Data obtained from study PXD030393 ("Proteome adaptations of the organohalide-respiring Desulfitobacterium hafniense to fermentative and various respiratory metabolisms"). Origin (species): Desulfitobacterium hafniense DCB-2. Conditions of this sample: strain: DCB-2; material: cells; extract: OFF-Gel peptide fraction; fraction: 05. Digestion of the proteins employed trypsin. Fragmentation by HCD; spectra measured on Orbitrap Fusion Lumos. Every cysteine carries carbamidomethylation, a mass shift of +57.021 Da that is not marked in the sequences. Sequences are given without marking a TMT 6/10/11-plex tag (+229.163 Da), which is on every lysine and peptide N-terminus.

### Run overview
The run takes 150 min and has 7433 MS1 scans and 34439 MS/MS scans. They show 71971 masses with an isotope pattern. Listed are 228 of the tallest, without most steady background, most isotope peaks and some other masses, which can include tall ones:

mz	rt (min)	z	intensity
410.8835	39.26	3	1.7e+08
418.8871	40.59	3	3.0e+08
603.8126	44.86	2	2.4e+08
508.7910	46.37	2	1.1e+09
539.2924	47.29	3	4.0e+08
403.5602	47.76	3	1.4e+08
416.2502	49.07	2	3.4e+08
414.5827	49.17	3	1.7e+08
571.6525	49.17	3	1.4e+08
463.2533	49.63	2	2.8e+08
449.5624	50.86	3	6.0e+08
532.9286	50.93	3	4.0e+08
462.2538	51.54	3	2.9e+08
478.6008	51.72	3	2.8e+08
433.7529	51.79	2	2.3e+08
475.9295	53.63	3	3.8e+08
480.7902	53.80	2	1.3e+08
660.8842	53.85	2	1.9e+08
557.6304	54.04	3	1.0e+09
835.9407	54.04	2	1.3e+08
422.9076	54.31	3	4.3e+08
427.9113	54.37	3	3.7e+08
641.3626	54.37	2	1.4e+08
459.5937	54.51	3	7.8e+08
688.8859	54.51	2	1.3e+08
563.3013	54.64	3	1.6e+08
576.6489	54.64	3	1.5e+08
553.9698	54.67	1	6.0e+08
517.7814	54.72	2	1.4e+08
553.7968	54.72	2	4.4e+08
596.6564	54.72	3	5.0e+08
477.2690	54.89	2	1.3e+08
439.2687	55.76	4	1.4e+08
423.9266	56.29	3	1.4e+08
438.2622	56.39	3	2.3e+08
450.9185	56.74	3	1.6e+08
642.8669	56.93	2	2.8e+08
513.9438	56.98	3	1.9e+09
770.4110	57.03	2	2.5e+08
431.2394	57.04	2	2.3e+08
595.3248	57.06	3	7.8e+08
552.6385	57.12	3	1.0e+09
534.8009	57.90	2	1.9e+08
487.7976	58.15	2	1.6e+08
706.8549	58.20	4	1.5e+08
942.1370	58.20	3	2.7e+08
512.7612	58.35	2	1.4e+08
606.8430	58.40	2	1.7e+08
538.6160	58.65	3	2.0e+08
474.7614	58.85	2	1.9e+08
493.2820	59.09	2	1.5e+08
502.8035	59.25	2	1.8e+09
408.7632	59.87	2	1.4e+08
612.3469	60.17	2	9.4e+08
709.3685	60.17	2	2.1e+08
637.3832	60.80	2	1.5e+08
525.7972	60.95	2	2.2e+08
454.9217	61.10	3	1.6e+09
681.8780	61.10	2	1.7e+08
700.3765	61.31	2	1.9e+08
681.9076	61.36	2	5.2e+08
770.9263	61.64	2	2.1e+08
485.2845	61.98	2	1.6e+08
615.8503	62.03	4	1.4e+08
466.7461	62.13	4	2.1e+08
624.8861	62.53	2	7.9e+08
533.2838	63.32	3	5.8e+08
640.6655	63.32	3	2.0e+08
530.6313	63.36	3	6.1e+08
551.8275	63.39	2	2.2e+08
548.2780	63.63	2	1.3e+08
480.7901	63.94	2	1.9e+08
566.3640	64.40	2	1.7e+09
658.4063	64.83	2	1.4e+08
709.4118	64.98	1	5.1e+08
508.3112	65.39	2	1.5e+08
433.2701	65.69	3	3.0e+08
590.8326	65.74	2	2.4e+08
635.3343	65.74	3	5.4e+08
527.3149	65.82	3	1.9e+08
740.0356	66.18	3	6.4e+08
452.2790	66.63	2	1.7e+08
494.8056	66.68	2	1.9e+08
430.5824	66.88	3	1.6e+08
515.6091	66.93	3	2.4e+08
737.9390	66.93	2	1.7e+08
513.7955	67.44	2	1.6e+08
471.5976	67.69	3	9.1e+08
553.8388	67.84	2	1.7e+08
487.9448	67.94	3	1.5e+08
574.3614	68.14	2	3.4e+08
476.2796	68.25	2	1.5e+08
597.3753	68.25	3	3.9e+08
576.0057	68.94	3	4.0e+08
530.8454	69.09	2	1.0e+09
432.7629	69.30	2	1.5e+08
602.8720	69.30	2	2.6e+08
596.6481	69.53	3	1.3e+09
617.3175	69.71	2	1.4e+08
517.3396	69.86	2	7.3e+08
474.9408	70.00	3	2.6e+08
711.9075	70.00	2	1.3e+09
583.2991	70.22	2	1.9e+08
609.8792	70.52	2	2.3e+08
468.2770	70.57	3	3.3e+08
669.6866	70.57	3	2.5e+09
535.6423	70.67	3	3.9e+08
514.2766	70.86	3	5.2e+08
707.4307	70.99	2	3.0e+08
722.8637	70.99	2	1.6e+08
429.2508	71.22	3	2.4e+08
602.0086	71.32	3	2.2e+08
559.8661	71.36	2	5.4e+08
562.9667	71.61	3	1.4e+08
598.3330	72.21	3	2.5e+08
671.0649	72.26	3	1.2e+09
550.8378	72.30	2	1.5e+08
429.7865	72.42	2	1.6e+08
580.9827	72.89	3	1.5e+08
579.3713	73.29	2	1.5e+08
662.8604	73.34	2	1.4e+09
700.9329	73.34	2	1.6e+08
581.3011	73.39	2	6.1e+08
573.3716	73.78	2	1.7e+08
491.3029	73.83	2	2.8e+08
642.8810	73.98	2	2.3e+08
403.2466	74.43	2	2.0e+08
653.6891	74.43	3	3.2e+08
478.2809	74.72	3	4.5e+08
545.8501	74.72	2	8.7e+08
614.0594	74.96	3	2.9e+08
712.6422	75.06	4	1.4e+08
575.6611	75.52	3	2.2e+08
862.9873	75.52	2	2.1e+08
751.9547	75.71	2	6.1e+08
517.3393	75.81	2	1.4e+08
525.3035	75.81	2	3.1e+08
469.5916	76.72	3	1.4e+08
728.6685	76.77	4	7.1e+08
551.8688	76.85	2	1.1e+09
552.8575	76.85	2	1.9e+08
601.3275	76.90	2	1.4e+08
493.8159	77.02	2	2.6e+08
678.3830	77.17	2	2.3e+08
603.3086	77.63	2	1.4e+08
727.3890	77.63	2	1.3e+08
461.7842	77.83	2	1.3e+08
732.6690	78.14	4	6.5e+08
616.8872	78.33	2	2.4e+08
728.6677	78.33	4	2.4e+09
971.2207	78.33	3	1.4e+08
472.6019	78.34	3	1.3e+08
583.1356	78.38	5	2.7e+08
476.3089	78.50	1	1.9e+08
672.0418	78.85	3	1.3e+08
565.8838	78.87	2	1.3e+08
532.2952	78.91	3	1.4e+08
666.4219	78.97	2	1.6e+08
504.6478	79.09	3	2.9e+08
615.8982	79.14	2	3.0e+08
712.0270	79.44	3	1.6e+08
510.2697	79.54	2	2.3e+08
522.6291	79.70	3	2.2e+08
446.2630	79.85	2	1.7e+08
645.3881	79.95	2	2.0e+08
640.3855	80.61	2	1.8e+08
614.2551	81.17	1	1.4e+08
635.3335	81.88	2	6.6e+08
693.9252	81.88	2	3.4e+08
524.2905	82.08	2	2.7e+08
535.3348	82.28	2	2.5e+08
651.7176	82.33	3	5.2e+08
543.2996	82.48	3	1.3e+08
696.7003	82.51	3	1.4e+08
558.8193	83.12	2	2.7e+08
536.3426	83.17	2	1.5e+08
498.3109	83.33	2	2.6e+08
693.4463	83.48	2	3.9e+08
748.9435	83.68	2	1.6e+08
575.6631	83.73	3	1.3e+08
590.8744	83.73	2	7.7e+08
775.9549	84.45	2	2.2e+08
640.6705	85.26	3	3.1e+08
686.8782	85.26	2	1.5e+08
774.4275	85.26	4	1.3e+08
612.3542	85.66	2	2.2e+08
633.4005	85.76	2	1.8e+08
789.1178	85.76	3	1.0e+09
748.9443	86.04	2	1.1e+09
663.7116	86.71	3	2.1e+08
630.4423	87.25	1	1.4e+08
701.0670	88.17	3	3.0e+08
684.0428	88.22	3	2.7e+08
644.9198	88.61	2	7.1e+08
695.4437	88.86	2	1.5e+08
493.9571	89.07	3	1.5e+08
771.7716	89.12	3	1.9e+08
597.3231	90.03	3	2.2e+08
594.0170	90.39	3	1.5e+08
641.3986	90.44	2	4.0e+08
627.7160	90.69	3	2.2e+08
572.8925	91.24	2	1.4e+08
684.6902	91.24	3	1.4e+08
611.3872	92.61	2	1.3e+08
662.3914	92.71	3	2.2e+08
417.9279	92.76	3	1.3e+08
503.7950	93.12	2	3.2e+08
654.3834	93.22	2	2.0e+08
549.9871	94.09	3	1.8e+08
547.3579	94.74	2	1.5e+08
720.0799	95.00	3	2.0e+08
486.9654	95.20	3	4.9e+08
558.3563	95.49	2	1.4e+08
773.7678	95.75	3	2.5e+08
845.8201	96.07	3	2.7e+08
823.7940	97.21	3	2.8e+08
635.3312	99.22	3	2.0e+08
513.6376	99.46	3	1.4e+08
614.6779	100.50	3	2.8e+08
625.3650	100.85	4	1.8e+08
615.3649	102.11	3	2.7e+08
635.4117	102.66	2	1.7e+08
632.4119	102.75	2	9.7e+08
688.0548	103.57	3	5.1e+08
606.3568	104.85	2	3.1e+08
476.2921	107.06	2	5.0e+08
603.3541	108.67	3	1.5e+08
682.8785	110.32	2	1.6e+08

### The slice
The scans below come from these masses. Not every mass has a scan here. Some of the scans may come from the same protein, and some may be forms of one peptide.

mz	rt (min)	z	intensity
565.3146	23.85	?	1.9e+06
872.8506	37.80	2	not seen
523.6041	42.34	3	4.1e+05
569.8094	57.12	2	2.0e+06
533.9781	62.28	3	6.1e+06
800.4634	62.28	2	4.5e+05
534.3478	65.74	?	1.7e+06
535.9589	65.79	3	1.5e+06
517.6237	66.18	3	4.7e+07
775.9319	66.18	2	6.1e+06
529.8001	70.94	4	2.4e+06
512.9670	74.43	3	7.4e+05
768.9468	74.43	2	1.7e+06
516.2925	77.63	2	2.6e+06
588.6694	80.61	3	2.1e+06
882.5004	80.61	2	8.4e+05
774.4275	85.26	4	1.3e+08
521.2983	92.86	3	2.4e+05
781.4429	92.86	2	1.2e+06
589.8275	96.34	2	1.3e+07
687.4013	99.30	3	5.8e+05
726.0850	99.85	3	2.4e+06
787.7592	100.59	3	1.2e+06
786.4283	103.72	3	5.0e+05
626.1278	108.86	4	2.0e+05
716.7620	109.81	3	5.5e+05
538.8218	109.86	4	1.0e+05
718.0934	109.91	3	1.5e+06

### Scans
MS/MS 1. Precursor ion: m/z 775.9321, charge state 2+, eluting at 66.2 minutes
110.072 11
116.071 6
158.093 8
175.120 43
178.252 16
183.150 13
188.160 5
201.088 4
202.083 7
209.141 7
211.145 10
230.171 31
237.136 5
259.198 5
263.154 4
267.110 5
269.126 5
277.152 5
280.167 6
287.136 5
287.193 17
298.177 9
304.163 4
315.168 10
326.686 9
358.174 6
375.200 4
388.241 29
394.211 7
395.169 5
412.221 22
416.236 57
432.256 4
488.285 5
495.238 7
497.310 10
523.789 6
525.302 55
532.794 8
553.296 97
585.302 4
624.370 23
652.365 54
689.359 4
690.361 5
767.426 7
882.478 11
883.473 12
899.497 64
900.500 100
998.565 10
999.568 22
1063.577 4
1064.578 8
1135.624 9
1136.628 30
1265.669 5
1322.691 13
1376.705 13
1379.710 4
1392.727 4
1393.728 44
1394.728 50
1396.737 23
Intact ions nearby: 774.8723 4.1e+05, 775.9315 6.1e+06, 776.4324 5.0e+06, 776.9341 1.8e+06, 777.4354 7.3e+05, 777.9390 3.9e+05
Possible sequences:
1. GEHVPLSNIAER	0.99
Fragment matches:
  175.120 y1
  304.163 y2
  375.200 y3
  488.285 y4
  689.359 y6
  899.497 y8
  998.565 y9
  1135.624 y10
  287.193 b1
  416.236 b2
  553.296 b3
  652.365 b4
  1063.577 b8
  158.093 y1-NH3
  287.136 y2-NH3
  358.174 y3-NH3
  585.302 y5-NH3
  882.478 y8-NH3
  259.198 a1
  388.241 a2
  525.302 a3
  624.370 a4
  183.150 internal PL-CO
  201.088 internal AE
  202.083 internal SN
  209.141 internal HV-CO
  211.145 internal PL
  237.136 internal HV
  267.110 internal EH
  280.167 internal PLS-H2O
  298.177 internal PLS
  315.168 internal LSN
  412.221 internal PLSN
  110.072 H immonium
  230.171 cleaved tag

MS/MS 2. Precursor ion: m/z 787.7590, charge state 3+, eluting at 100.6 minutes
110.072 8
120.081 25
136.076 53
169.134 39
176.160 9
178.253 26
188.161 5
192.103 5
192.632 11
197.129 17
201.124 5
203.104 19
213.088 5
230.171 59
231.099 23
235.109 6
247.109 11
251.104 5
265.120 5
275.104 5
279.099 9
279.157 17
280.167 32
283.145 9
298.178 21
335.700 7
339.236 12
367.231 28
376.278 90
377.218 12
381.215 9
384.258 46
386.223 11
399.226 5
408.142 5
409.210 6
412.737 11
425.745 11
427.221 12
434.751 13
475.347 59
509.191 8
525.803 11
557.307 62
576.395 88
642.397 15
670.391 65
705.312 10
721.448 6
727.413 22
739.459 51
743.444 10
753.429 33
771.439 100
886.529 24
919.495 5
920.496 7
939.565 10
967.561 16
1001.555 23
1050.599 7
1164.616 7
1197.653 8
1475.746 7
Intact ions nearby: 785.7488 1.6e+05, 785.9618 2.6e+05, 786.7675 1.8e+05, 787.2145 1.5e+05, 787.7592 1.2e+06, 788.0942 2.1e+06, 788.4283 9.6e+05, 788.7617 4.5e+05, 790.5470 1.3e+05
Possible sequences:
1. HW(+3.99)LTPVTEYDFYTVK	0.90
Fragment matches:
  376.278 y1
  475.347 y2
  576.395 y3
  739.459 y4
  886.529 y5
  1001.555 y6
  1164.616 y7
  367.231 b1
  557.307 b2
  279.157 b2++
  670.391 b3
  335.700 b3++
  771.439 b4
  386.223 b4++
  434.751 b5++
  967.561 b6
  1197.653 b8
  1475.746 b10
  721.448 y4-H2O
  753.429 b4-H2O
  377.218 b4-H2O++
  425.745 b5-H2O++
  1050.599 b7-H2O
  525.803 b7-H2O++
  339.236 a1
  642.397 a3
  743.444 a4
  939.565 a6
  169.134 internal PV-CO
  197.129 internal PV
  201.124 internal VT
  203.104 internal TE-CO
  213.088 internal TE-H2O
  231.099 internal TE
  247.109 internal YT-H2O
  251.104 internal YD-CO
  265.120 internal YT
  279.099 internal YD
  280.167 internal TPV-H2O
  298.178 internal TPV
  399.226 internal TPVT
  408.142 internal EYD
  427.221 internal PVTE
  509.191 internal TEYD
  705.312 internal PVTEYD
  110.072 H immonium
  120.081 F immonium
  136.076 Y immonium
  230.171 cleaved tag

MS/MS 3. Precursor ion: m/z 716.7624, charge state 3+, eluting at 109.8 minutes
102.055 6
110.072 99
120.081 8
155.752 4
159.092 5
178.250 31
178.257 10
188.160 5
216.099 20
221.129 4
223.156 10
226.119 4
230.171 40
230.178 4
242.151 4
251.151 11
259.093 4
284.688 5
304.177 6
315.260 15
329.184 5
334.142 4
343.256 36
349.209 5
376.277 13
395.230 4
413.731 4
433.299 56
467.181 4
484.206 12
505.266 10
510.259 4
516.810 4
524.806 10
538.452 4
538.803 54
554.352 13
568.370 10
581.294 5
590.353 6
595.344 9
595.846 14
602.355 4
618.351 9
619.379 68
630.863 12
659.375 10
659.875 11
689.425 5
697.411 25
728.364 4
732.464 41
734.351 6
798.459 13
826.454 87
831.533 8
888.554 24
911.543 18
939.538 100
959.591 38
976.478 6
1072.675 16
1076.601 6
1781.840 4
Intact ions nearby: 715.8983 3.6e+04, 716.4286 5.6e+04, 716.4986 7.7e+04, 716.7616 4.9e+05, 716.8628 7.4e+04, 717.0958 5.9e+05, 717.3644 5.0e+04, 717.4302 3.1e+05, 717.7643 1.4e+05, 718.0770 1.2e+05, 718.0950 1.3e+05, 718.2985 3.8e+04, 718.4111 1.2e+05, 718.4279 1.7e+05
Possible sequences:
1. LPQEELHLAGVIWGK	0.99
Fragment matches:
  376.277 y1
  433.299 y2
  619.379 y3
  732.464 y4
  831.533 y5
  888.554 y6
  959.591 y7
  1072.675 y8
  343.256 b1
  568.370 b3
  697.411 b4
  826.454 b5
  939.538 b6
  1076.601 b7
  538.803 b7++
  595.344 b8++
  630.863 b9++
  659.375 b10++
  602.355 y3-NH3
  315.260 a1
  798.459 a5
  911.543 a6
  223.156 internal LH-CO
  226.119 internal PQ
  242.151 internal LAG
  251.151 internal LH
  259.093 internal EE
  484.206 internal PQEE
  734.351 internal PQEELH
  102.055 E immonium
  110.072 H immonium
  159.092 W immonium
  230.171 cleaved tag
  659.875 b10++ 13C

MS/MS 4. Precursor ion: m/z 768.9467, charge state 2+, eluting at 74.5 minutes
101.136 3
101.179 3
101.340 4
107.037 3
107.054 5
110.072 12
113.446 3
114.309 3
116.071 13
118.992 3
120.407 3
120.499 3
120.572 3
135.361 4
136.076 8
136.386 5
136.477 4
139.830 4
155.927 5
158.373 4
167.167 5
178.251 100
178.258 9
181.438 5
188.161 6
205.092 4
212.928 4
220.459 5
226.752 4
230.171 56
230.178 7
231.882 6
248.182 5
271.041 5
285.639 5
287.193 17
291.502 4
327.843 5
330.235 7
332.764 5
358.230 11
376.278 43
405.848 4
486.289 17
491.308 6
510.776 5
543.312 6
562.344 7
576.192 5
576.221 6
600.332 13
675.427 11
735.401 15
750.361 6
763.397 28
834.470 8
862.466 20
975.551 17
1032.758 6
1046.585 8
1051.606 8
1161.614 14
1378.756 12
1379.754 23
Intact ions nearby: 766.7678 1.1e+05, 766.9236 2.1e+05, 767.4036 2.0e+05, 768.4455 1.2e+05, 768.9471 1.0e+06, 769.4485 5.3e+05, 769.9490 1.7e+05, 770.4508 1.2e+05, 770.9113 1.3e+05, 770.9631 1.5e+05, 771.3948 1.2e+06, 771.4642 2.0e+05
Possible sequences:
1. GAQGGYVLADK	0.99
Fragment matches:
  376.278 y1
  491.308 y2
  562.344 y3
  675.427 y4
  1051.606 y8
  287.193 b1
  358.230 b2
  486.289 b3
  543.312 b4
  600.332 b5
  763.397 b6
  862.466 b7
  975.551 b8
  1046.585 b9
  1161.614 b10
  330.235 a2
  735.401 a6
  834.470 a7
  136.076 Y immonium
  230.171 cleaved tag

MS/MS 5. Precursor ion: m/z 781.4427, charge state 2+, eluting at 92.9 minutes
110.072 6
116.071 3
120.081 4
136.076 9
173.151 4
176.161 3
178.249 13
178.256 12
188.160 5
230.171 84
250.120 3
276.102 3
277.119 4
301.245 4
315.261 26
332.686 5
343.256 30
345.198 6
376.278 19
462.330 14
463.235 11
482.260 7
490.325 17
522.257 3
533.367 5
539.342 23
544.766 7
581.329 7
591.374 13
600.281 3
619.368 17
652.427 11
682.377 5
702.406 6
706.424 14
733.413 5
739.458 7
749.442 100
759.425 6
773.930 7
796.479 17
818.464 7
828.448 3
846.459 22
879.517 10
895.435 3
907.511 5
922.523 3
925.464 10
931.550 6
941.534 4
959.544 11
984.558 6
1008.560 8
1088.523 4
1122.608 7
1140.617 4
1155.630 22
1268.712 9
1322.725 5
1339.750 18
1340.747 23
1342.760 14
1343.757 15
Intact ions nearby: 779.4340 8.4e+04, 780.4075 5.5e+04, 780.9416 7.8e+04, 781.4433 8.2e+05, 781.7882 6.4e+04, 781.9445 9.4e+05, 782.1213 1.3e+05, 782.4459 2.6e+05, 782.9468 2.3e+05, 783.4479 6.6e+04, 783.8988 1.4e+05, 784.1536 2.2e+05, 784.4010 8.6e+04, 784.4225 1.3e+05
Possible sequences:
1. LFEM(+15.99)GSIYK	0.99
Fragment matches:
  376.278 y1
  539.342 y2
  652.427 y3
  739.458 y4
  796.479 y5
  343.256 b1
  490.325 b2
  619.368 b3
  879.517 y6-CH4SO
  1008.560 y7-CH4SO
  1155.630 y8-CH4SO
  702.406 b4-CH4SO
  759.425 b5-CH4SO
  846.459 b6-CH4SO
  959.544 b7-CH4SO
  1122.608 b8-CH4SO
  315.261 a1
  462.330 a2
  591.374 a3
  749.442 precursor-CH4SO++
  120.081 F immonium
  136.076 Y immonium
  230.171 cleaved tag

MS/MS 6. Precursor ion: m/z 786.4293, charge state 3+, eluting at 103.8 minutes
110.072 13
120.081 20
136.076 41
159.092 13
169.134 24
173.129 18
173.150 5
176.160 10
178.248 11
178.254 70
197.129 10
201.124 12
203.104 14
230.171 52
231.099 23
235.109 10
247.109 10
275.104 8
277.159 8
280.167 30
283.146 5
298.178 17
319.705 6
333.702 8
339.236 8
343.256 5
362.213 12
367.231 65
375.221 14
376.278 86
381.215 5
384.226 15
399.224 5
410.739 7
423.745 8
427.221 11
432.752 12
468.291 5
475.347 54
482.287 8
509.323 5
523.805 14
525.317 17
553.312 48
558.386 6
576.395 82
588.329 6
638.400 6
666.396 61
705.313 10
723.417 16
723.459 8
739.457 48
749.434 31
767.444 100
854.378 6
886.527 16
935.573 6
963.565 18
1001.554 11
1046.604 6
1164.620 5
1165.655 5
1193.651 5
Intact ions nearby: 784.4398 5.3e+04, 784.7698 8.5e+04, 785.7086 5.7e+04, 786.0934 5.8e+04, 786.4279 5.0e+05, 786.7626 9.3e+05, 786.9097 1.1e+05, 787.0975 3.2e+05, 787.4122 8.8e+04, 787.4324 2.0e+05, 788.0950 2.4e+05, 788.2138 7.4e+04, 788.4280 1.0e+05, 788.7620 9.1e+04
Against scan 2, the neutral mass is about 3.99 Da lighter. The peaks in common include that scan's b1, y1, y2, y3, y4, y5, y6 and y7. Shifted by that mass, divided by the ion's charge: scan 2's b2 to 553.312, b2++ to 277.159, b3 to 666.396, b3++ to 333.702, b4 to 767.444.
Possible sequences:
1. HWLTPVTEYDFYTVK	0.99
Fragment matches:
  376.278 y1
  475.347 y2
  576.395 y3
  739.457 y4
  886.527 y5
  1001.554 y6
  1164.620 y7
  367.231 b1
  553.312 b2
  277.159 b2++
  666.396 b3
  333.702 b3++
  767.444 b4
  384.226 b4++
  432.752 b5++
  963.565 b6
  482.287 b6++
  1193.651 b8
  558.386 y3-H2O
  749.434 b4-H2O
  375.221 b4-H2O++
  423.745 b5-H2O++
  1046.604 b7-H2O
  523.805 b7-H2O++
  588.329 b8-H2O++
  339.236 a1
  525.317 a2
  638.400 a3
  935.573 a6
  1165.655 a8
  169.134 internal PV-CO
  173.129 internal VT-CO
  197.129 internal PV
  201.124 internal VT
  203.104 internal TE-CO
  231.099 internal TE
  280.167 internal TPV-H2O
  298.178 internal TPV
  399.224 internal TPVT
  427.221 internal PVTE
  705.313 internal PVTEYD
  110.072 H immonium
  120.081 F immonium
  136.076 Y immonium
  159.092 W immonium
  230.171 cleaved tag

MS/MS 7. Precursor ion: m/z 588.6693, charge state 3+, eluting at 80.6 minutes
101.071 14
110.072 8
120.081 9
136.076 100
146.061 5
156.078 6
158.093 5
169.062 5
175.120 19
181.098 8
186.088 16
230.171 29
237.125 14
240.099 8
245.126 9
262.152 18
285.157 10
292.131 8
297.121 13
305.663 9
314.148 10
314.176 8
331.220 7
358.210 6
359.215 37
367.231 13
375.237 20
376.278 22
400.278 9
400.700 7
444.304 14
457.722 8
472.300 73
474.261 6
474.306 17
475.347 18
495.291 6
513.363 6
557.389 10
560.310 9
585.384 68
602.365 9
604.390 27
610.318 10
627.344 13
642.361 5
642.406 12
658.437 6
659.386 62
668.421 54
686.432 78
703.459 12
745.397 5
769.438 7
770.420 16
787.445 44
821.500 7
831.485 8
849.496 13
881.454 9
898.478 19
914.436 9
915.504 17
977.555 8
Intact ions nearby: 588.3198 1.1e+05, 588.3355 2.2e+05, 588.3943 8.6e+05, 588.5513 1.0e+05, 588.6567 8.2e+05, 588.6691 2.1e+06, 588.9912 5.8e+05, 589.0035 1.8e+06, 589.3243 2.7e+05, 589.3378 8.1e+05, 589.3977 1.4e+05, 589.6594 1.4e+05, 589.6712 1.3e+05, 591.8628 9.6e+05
Possible sequences:
1. ELITYQQGQVISR	0.99
Fragment matches:
  175.120 y1
  262.152 y2
  375.237 y3
  474.306 y4
  602.365 y5
  659.386 y6
  787.445 y7
  915.504 y8
  359.215 b1
  472.300 b2
  585.384 b3
  686.432 b4
  849.496 b5
  977.555 b6
  158.093 y1-NH3
  245.126 y2-NH3
  358.210 y3-NH3
  642.361 y6-NH3
  769.438 y7-H2O
  770.420 y7-NH3
  898.478 y8-NH3
  668.421 b4-H2O
  831.485 b5-H2O
  331.220 a1
  444.304 a2
  557.389 a3
  658.437 a4
  821.500 a5
  186.088 internal QG
  285.157 internal GQV
  292.131 internal YQ
  314.148 internal QQG
  101.071 Q immonium
  136.076 Y immonium
  230.171 cleaved tag

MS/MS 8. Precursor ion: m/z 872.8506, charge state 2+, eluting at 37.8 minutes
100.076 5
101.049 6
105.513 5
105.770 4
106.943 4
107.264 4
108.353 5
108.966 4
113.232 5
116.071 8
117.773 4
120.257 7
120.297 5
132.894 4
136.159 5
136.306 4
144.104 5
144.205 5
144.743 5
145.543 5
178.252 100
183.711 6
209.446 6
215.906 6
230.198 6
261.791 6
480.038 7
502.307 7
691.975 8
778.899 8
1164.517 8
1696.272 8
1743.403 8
Possible sequences: unidentified

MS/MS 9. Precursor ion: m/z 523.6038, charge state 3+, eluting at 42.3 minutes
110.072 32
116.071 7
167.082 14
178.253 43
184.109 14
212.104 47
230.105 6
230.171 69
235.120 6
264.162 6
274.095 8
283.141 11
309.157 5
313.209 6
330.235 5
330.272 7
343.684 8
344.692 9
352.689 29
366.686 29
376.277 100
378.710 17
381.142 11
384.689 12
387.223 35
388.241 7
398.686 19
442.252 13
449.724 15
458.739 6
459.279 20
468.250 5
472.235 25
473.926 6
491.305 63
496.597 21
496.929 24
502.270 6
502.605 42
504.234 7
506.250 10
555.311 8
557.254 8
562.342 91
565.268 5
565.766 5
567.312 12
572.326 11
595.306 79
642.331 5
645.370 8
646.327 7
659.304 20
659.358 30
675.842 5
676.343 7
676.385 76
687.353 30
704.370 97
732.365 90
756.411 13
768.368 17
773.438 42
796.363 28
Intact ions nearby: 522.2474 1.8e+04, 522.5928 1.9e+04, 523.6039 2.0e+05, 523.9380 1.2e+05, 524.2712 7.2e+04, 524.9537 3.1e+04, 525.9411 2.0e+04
Possible sequences:
1. M(+15.99)EH(+15.99)HPNADK	0.90
Fragment matches:
  376.277 y1
  491.305 y2
  562.342 y3
  676.385 y4
  773.438 y5
  387.223 y5++
  506.250 b2
  659.304 b3
  796.363 b4
  398.686 b4++
  504.234 b6++
  659.358 y4-NH3
  756.411 y5-NH3
  378.710 y5-NH3++
  442.252 b2-CH4SO
  595.306 b3-CH4SO
  732.365 b4-CH4SO
  768.368 a4
  502.270 precursor-CH4SO+++
  283.141 internal PNA
  110.072 H immonium
  230.171 cleaved tag

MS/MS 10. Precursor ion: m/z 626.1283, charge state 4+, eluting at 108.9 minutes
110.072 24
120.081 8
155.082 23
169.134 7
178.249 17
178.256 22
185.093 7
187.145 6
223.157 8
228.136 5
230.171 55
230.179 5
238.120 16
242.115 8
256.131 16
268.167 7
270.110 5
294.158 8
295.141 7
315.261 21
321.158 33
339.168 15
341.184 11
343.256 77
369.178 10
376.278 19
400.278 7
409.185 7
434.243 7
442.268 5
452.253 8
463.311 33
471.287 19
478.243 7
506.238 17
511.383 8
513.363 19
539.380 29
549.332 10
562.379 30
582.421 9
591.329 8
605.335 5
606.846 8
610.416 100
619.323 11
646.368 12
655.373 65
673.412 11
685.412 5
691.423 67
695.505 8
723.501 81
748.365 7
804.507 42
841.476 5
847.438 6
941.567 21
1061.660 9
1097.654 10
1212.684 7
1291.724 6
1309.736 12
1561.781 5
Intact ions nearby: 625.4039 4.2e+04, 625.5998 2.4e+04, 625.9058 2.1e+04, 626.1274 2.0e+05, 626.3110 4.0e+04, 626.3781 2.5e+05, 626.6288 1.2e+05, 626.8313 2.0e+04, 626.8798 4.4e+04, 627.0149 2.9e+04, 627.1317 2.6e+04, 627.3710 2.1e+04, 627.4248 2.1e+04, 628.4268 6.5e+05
Possible sequences:
1. IPVALPGTTLPN(+0.98)GVHIEVSK	0.99
Fragment matches:
  376.278 y1
  463.311 y2
  562.379 y3
  691.423 y4
  804.507 y5
  941.567 y6
  471.287 y6++
  1097.654 y8
  549.332 y8++
  1212.684 y9
  606.846 y9++
  1309.736 y10
  655.373 y10++
  841.476 y14++
  343.256 b1
  539.380 b3
  610.416 b4
  723.501 b5
  223.157 y2-H2O++
  673.412 y4-H2O
  1291.724 y10-H2O
  646.368 y10-H2O++
  1061.660 b9-H2O
  315.261 a1
  511.383 a3
  582.421 a4
  695.505 a5
  155.082 internal PG
  238.120 internal PGT-H2O
  256.131 internal PGT
  268.167 internal PVA
  270.110 internal PN(+0.98)G
  294.158 internal GVH
  369.178 internal PN(+0.98)GV
  409.185 internal N(+0.98)GVH
  506.238 internal PN(+0.98)GVH
  619.323 internal PN(+0.98)GVHI
  110.072 H immonium
  230.171 cleaved tag

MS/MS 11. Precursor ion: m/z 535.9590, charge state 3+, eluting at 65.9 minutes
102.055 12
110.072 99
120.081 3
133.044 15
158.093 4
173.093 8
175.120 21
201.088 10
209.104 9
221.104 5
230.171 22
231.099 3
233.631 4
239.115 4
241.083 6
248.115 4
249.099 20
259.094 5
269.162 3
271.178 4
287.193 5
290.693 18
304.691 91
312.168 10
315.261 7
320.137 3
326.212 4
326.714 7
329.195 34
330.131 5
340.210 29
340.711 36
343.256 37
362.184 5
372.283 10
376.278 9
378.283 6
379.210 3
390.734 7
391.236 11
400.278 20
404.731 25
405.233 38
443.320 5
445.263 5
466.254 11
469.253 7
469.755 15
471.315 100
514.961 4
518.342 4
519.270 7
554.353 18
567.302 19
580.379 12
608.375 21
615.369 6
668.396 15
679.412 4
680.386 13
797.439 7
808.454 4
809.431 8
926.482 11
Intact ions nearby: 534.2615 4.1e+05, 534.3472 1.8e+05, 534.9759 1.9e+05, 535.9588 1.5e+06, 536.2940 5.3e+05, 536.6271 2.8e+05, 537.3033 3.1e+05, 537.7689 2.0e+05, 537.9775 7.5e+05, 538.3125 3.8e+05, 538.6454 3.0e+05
Possible sequences:
1. LPNNQ(+0.98)ELTHPGR	0.95
Fragment matches:
  175.120 y1
  329.195 y3
  466.254 y4
  233.631 y4++
  567.302 y5
  680.386 y6
  809.431 y7
  343.256 b1
  554.353 b3
  668.396 b4
  797.439 b5
  926.482 b6
  158.093 y1-NH3
  312.168 y3-NH3
  315.261 a1
  102.055 E immonium
  110.072 H immonium
  230.171 cleaved tag

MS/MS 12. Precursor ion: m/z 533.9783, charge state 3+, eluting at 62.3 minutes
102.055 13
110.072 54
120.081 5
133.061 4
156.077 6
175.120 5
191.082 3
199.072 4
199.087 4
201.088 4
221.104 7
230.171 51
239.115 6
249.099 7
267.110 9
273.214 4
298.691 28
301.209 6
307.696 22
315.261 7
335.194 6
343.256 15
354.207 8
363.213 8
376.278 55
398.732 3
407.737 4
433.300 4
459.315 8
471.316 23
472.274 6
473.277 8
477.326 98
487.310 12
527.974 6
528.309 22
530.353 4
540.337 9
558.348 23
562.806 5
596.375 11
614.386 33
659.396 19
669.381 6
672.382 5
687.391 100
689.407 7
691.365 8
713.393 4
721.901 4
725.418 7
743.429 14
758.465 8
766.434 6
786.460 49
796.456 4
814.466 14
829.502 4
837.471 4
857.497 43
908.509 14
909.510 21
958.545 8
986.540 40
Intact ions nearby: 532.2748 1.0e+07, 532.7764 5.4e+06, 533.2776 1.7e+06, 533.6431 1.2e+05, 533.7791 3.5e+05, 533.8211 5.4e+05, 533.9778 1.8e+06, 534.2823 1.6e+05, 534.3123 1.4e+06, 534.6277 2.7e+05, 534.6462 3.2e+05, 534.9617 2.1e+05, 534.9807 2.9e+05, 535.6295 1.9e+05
Possible sequences:
1. IQSEVAEHTK	0.99
Fragment matches:
  376.278 y1
  477.326 y2
  614.386 y3
  307.696 y3++
  743.429 y4
  814.466 y5
  407.737 y5++
  343.256 b1
  471.316 b2
  558.348 b3
  687.391 b4
  786.460 b5
  857.497 b6
  986.540 b7
  459.315 y2-H2O
  596.375 y3-H2O
  298.691 y3-H2O++
  725.418 y4-H2O
  363.213 y4-H2O++
  796.456 y5-H2O
  398.732 y5-H2O++
  540.337 b3-H2O
  669.381 b4-H2O
  315.261 a1
  530.353 a3
  659.396 a4
  758.465 a5
  829.502 a6
  958.545 a7
  527.974 precursor-H2O+++
  201.088 internal AE
  221.104 internal HT-H2O
  239.115 internal HT
  249.099 internal EH-H2O
  267.110 internal EH
  102.055 E immonium
  110.072 H immonium
  230.171 cleaved tag

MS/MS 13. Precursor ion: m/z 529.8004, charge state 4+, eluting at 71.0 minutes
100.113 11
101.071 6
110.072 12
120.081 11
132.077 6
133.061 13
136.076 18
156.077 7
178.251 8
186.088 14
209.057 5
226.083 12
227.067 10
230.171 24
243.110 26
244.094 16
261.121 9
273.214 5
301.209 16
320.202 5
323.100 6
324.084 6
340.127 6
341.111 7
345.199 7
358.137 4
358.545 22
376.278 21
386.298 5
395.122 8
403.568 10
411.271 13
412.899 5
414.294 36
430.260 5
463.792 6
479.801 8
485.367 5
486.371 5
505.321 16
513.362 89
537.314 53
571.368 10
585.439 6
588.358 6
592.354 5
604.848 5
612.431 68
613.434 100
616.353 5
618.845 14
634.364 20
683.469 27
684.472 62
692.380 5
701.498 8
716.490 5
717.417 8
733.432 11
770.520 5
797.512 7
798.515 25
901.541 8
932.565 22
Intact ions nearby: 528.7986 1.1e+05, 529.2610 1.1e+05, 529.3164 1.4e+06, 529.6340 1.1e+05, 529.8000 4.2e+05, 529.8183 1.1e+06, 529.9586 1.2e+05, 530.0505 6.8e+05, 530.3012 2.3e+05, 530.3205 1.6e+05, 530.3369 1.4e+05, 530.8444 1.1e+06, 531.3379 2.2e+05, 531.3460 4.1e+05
Possible sequences:
1. KAYHDYFVEEK	0.99
Fragment matches:
  376.278 y1
  505.321 y2
  634.364 y3
  733.432 y4
  411.271 b3++
  479.801 b4++
  320.202 b4+++
  537.314 b5++
  358.545 b5+++
  618.845 b6++
  412.899 b6+++
  692.380 b7++
  616.353 y3-H2O
  110.072 H immonium
  120.081 F immonium
  136.076 Y immonium
  230.171 cleaved tag

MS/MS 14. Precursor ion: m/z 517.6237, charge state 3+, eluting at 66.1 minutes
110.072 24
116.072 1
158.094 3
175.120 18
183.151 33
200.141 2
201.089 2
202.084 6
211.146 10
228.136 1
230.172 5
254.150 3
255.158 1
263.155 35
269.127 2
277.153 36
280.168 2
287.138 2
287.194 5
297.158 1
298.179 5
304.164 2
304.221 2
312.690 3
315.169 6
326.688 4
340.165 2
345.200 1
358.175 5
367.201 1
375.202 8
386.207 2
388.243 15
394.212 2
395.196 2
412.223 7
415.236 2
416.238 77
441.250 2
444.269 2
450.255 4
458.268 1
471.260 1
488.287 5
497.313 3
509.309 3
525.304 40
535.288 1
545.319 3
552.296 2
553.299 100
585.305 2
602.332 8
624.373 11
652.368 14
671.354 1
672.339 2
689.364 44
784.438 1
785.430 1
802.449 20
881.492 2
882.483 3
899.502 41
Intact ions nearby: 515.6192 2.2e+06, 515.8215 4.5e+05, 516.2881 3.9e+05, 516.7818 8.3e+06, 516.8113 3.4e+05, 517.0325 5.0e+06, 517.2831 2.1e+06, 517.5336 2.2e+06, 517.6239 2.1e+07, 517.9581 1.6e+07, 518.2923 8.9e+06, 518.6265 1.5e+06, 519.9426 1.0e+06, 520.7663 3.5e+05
The same neutral mass as scan 1, at another charge and at about the same time. The peaks in common include that scan's b3, b4, y1, y2, y3, y4, y6 and y8.
Possible sequences:
1. GEHVPLSNIAER	0.99
Fragment matches:
  175.120 y1
  304.164 y2
  375.202 y3
  488.287 y4
  602.332 y5
  689.364 y6
  802.449 y7
  899.502 y8
  450.255 y8++
  287.194 b1
  416.238 b2
  553.299 b3
  277.153 b3++
  652.368 b4
  326.688 b4++
  158.094 y1-NH3
  287.138 y2-NH3
  358.175 y3-NH3
  471.260 y4-NH3
  585.305 y5-NH3
  671.354 y6-H2O
  672.339 y6-NH3
  784.438 y7-H2O
  785.430 y7-NH3
  881.492 y8-H2O
  882.483 y8-NH3
  441.250 y8-H2O++
  535.288 b3-H2O
  388.243 a2
  525.304 a3
  624.373 a4
  183.151 internal PL-CO
  200.141 internal NI-CO
  201.089 internal AE
  202.084 internal SN
  211.146 internal PL
  228.136 internal NI
  280.168 internal PLS-H2O
  297.158 internal LSN-H2O
  298.179 internal PLS
  315.169 internal LSN
  386.207 internal SNIA
  412.223 internal PLSN
  110.072 H immonium
  230.172 cleaved tag

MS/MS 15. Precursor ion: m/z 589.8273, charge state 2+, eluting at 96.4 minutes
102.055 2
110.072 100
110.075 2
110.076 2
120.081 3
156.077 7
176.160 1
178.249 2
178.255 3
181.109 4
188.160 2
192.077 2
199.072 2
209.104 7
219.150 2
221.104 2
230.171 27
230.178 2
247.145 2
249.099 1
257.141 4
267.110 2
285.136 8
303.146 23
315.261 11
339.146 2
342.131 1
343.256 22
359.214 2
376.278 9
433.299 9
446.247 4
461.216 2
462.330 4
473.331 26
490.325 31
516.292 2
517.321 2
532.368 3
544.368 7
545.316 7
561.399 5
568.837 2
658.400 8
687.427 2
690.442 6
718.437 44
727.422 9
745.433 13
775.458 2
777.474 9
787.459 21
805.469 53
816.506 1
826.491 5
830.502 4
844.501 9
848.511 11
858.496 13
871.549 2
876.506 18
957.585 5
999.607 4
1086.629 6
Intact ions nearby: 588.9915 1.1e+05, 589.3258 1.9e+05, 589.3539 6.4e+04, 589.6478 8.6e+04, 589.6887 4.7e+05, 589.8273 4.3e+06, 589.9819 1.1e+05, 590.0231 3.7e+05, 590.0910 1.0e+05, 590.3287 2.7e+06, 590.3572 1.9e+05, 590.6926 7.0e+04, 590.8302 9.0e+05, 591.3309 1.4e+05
Possible sequences:
1. IFVESAHF	0.90
Fragment matches:
  303.146 y2
  461.216 y4
  343.256 b1
  490.325 b2
  718.437 b4
  805.469 b5
  876.506 b6
  285.136 y2-H2O
  787.459 b5-H2O
  858.496 b6-H2O
  315.261 a1
  462.330 a2
  561.399 a3
  690.442 a4
  777.474 a5
  848.511 a6
  181.109 internal AH-CO
  209.104 internal AH
  219.150 internal FV-CO
  247.145 internal FV
  102.055 E immonium
  110.072 H immonium
  120.081 F immonium
  230.171 cleaved tag

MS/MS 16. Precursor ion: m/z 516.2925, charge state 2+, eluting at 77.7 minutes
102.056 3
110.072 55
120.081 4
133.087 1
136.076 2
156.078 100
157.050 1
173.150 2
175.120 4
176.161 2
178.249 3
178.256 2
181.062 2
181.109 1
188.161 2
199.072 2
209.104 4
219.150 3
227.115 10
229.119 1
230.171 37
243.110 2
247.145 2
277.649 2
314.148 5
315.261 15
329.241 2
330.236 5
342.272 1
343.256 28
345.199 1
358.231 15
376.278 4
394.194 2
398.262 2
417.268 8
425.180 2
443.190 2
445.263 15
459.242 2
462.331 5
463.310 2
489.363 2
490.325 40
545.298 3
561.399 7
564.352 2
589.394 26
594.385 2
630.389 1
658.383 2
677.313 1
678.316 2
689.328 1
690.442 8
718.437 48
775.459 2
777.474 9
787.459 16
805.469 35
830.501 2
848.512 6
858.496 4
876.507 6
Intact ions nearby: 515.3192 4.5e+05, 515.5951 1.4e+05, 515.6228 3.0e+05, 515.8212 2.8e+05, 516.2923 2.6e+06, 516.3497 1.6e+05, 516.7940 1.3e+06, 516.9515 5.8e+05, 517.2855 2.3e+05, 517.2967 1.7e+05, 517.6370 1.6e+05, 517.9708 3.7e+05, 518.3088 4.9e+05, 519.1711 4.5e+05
Against scan 15, the neutral mass is about 147.07 Da lighter. Shared peaks include that scan's b1, b2, b4, b5 and b6. Shifted by that mass: that scan's y2 to 156.078 (y1 here), y4 to 314.148 (y3 here).
Possible sequences:
1. IFVESAH	0.99
Fragment matches:
  156.078 y1
  227.115 y2
  314.148 y3
  443.190 y4
  689.328 y6
  343.256 b1
  490.325 b2
  589.394 b3
  718.437 b4
  805.469 b5
  876.507 b6
  209.104 y2-H2O
  425.180 y4-H2O
  787.459 b5-H2O
  858.496 b6-H2O
  315.261 a1
  462.331 a2
  561.399 a3
  690.442 a4
  777.474 a5
  848.512 a6
  219.150 internal FV-CO
  229.119 internal VE
  247.145 internal FV
  102.056 E immonium
  110.072 H immonium
  120.081 F immonium
  230.171 cleaved tag

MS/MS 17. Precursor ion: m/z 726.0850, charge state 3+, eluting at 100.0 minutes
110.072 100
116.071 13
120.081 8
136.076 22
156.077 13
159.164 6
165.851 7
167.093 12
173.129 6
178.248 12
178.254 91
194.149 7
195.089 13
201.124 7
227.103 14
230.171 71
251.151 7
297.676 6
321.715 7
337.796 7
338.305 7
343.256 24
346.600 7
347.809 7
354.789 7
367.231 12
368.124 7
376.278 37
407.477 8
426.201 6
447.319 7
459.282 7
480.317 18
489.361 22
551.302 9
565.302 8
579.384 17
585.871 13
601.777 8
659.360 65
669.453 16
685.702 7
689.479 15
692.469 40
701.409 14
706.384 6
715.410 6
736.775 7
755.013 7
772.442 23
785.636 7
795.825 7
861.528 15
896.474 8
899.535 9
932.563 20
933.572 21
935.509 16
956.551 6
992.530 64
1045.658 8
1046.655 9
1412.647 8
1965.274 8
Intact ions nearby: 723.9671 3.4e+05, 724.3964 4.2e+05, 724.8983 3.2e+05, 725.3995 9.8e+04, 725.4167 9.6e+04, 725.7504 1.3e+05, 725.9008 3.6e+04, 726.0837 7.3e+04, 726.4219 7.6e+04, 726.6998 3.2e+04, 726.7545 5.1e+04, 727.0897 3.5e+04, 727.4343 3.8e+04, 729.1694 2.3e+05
Possible sequences:
1. SINDLYGHLAGDSILK picked at isotope +2	0.98
Fragment matches:
  376.278 y1
  489.361 y2
  689.479 y4
  861.528 y6
  932.563 y7
  1045.658 y8
  659.360 b4
  772.442 b5
  935.509 b6
  992.530 b7
  565.302 b8++
  110.072 H immonium
  136.076 Y immonium
  230.171 cleaved tag
  933.572 y7 13C
  1046.655 y8 13C

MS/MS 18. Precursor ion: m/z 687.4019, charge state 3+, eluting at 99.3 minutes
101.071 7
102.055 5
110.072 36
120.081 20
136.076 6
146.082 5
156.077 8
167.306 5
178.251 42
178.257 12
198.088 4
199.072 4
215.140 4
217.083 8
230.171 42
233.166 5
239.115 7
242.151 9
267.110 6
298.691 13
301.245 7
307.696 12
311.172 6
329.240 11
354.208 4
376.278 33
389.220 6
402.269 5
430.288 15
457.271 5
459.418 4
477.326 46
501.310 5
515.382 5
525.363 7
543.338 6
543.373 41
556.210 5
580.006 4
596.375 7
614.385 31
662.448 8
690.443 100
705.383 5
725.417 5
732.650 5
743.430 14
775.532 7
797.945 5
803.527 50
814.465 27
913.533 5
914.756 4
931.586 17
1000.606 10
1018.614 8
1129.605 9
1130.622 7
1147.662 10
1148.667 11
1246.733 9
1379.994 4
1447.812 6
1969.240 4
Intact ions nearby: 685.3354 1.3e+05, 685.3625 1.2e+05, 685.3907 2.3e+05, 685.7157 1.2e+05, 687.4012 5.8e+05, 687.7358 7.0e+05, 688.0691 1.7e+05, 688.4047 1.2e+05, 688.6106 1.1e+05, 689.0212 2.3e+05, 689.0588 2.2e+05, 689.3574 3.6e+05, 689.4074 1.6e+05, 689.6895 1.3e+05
Against scan 12, this peptide measures about 460.27 Da heavier. The peaks in common include scan 12's y1, y2, y3, y3++, y4 and y5. Shifted by that mass: scan 12's b1 to 803.527 (b5 here), b2 to 931.586 (b6 here), b3 to 1018.614 (b7 here), b4 to 1147.662 (b8 here), b5 to 1246.733 (b9 here).
Possible sequences:
1. VTLFIQSEVAEHTK	0.99
Fragment matches:
  376.278 y1
  477.326 y2
  614.385 y3
  307.696 y3++
  743.430 y4
  814.465 y5
  913.533 y6
  457.271 y6++
  1129.605 y8
  329.240 b1
  430.288 b2
  543.373 b3
  690.443 b4
  803.527 b5
  931.586 b6
  1018.614 b7
  1147.662 b8
  1246.733 b9
  596.375 y3-H2O
  298.691 y3-H2O++
  725.417 y4-H2O
  525.363 b3-H2O
  1000.606 b7-H2O
  301.245 a1
  515.382 a3
  662.448 a4
  775.532 a5
  199.072 internal SE-H2O
  215.140 internal TL
  217.083 internal SE
  239.115 internal HT
  242.151 internal IQ
  267.110 internal EH
  389.220 internal FIQ
  101.071 Q immonium
  102.055 E immonium
  110.072 H immonium
  120.081 F immonium
  230.171 cleaved tag
  1148.667 b8 13C

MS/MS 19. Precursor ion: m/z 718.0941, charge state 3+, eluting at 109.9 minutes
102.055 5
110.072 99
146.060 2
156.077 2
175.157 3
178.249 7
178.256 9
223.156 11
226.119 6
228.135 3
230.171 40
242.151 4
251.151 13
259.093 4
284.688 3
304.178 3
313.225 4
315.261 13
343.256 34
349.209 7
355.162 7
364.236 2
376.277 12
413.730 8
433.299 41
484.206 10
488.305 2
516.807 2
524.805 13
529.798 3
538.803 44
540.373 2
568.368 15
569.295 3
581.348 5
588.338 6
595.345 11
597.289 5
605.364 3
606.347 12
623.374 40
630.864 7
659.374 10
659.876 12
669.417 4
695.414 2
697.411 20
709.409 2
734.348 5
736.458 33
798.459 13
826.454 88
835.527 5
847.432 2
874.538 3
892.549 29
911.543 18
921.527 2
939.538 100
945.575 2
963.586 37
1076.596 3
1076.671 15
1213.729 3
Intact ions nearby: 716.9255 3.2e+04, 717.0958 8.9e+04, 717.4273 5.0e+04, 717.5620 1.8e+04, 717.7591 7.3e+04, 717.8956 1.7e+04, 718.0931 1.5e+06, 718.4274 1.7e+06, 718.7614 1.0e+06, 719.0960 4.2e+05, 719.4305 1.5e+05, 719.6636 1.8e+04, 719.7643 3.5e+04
Compared with scan 3, the neutral mass is about 4.00 Da heavier. The peaks in common include that scan's b6, b7, b7++, b8++, b9++, b10++, y1 and y2. Moved by the same mass: scan 3's y3 to 623.374, y4 to 736.458, y5 to 835.527, y6 to 892.549, y7 to 963.586.
Possible sequences:
1. LPQEELHLAGVIW(+3.99)GK	0.90
Fragment matches:
  376.277 y1
  433.299 y2
  623.374 y3
  736.458 y4
  835.527 y5
  892.549 y6
  963.586 y7
  1076.671 y8
  1213.729 y9
  343.256 b1
  568.368 b3
  697.411 b4
  826.454 b5
  939.538 b6
  1076.596 b7
  538.803 b7++
  595.345 b8++
  630.864 b9++
  659.374 b10++
  605.364 y3-H2O
  606.347 y3-NH3
  921.527 b6-H2O
  529.798 b7-H2O++
  315.261 a1
  540.373 a3
  669.417 a4
  798.459 a5
  911.543 a6
  223.156 internal LH-CO
  226.119 internal PQ
  228.135 internal AGV
  242.151 internal LAG
  251.151 internal LH
  259.093 internal EE
  355.162 internal PQE
  364.236 internal LHL
  484.206 internal PQEE
  597.289 internal PQEEL
  734.348 internal PQEELH
  102.055 E immonium
  110.072 H immonium
  230.171 cleaved tag
  659.876 b10++ 13C

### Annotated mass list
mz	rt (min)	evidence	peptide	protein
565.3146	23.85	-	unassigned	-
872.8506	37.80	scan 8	unassigned	-
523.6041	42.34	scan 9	M(+15.99)EH(+15.99)HPNADK	pheT
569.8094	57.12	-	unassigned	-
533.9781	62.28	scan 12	IQSEVAEHTK	trpS
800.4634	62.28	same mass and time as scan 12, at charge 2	IQSEVAEHTK	trpS
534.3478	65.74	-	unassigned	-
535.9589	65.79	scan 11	LPNNQ(+0.98)ELTHPGR	pheT
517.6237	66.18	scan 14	GEHVPLSNIAER	Transcriptional regulator, BadM/Rrf2 family (B8G0Y9)
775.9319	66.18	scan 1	GEHVPLSNIAER	Transcriptional regulator, BadM/Rrf2 family (B8G0Y9)
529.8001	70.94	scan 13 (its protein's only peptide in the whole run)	KAYHDYFVEEK	smpB (rests on one peptide)
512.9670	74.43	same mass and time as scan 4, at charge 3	GAQGGYVLADK	Transcriptional regulator, BadM/Rrf2 family (B8G0Y9)
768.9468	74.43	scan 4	GAQGGYVLADK	Transcriptional regulator, BadM/Rrf2 family (B8G0Y9)
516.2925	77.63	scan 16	IFVESAH	pheT
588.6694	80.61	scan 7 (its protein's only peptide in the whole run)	ELITYQQGQVISR	Cupin 2 conserved barrel domain protein (B8FZW4) (rests on one peptide)
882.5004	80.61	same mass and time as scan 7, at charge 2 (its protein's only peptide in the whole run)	ELITYQQGQVISR	Cupin 2 conserved barrel domain protein (B8FZW4) (rests on one peptide)
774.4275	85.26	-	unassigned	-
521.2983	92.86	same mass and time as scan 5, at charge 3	LFEM(+15.99)GSIYK	pheT
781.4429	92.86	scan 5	LFEM(+15.99)GSIYK	pheT
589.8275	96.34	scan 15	IFVESAHF	pheT
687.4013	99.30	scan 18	VTLFIQSEVAEHTK	trpS
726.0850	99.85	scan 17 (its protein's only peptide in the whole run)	SINDLYGHLAGDSILK picked at isotope +2	Diguanylate cyclase (B8FPU8) (rests on one peptide)
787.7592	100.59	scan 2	HW(+3.99)LTPVTEYDFYTVK	pheT
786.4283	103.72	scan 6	HWLTPVTEYDFYTVK	pheT
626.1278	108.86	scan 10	IPVALPGTTLPN(+0.98)GVHIEVSK	pheT
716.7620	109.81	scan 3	LPQEELHLAGVIWGK	pheT
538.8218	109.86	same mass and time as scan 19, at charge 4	LPQEELHLAGVIW(+3.99)GK	pheT
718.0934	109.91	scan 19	LPQEELHLAGVIW(+3.99)GK	pheT

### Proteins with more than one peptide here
- Scans 1, 4 and 14: 2 peptides of Transcriptional regulator, BadM/Rrf2 family (Dhaf_1145, B8G0Y9). These scans cover residues 23-34 and 60-70 of its 147 residues.
- Scans 2, 3, 5, 6, 9, 10, 11, 15, 16 and 19: 8 peptides of Phenylalanine--tRNA ligase beta subunit (pheT, B8G0L9). These scans cover residues 53-61, 89-108, 339-346, 575-583, 592-606, 610-624 and 642-653 of its 801 residues.
- Scans 12 and 18: 2 peptides of Tryptophan--tRNA ligase (trpS, B8FS34). These scans cover residues 75-88 of its 331 residues.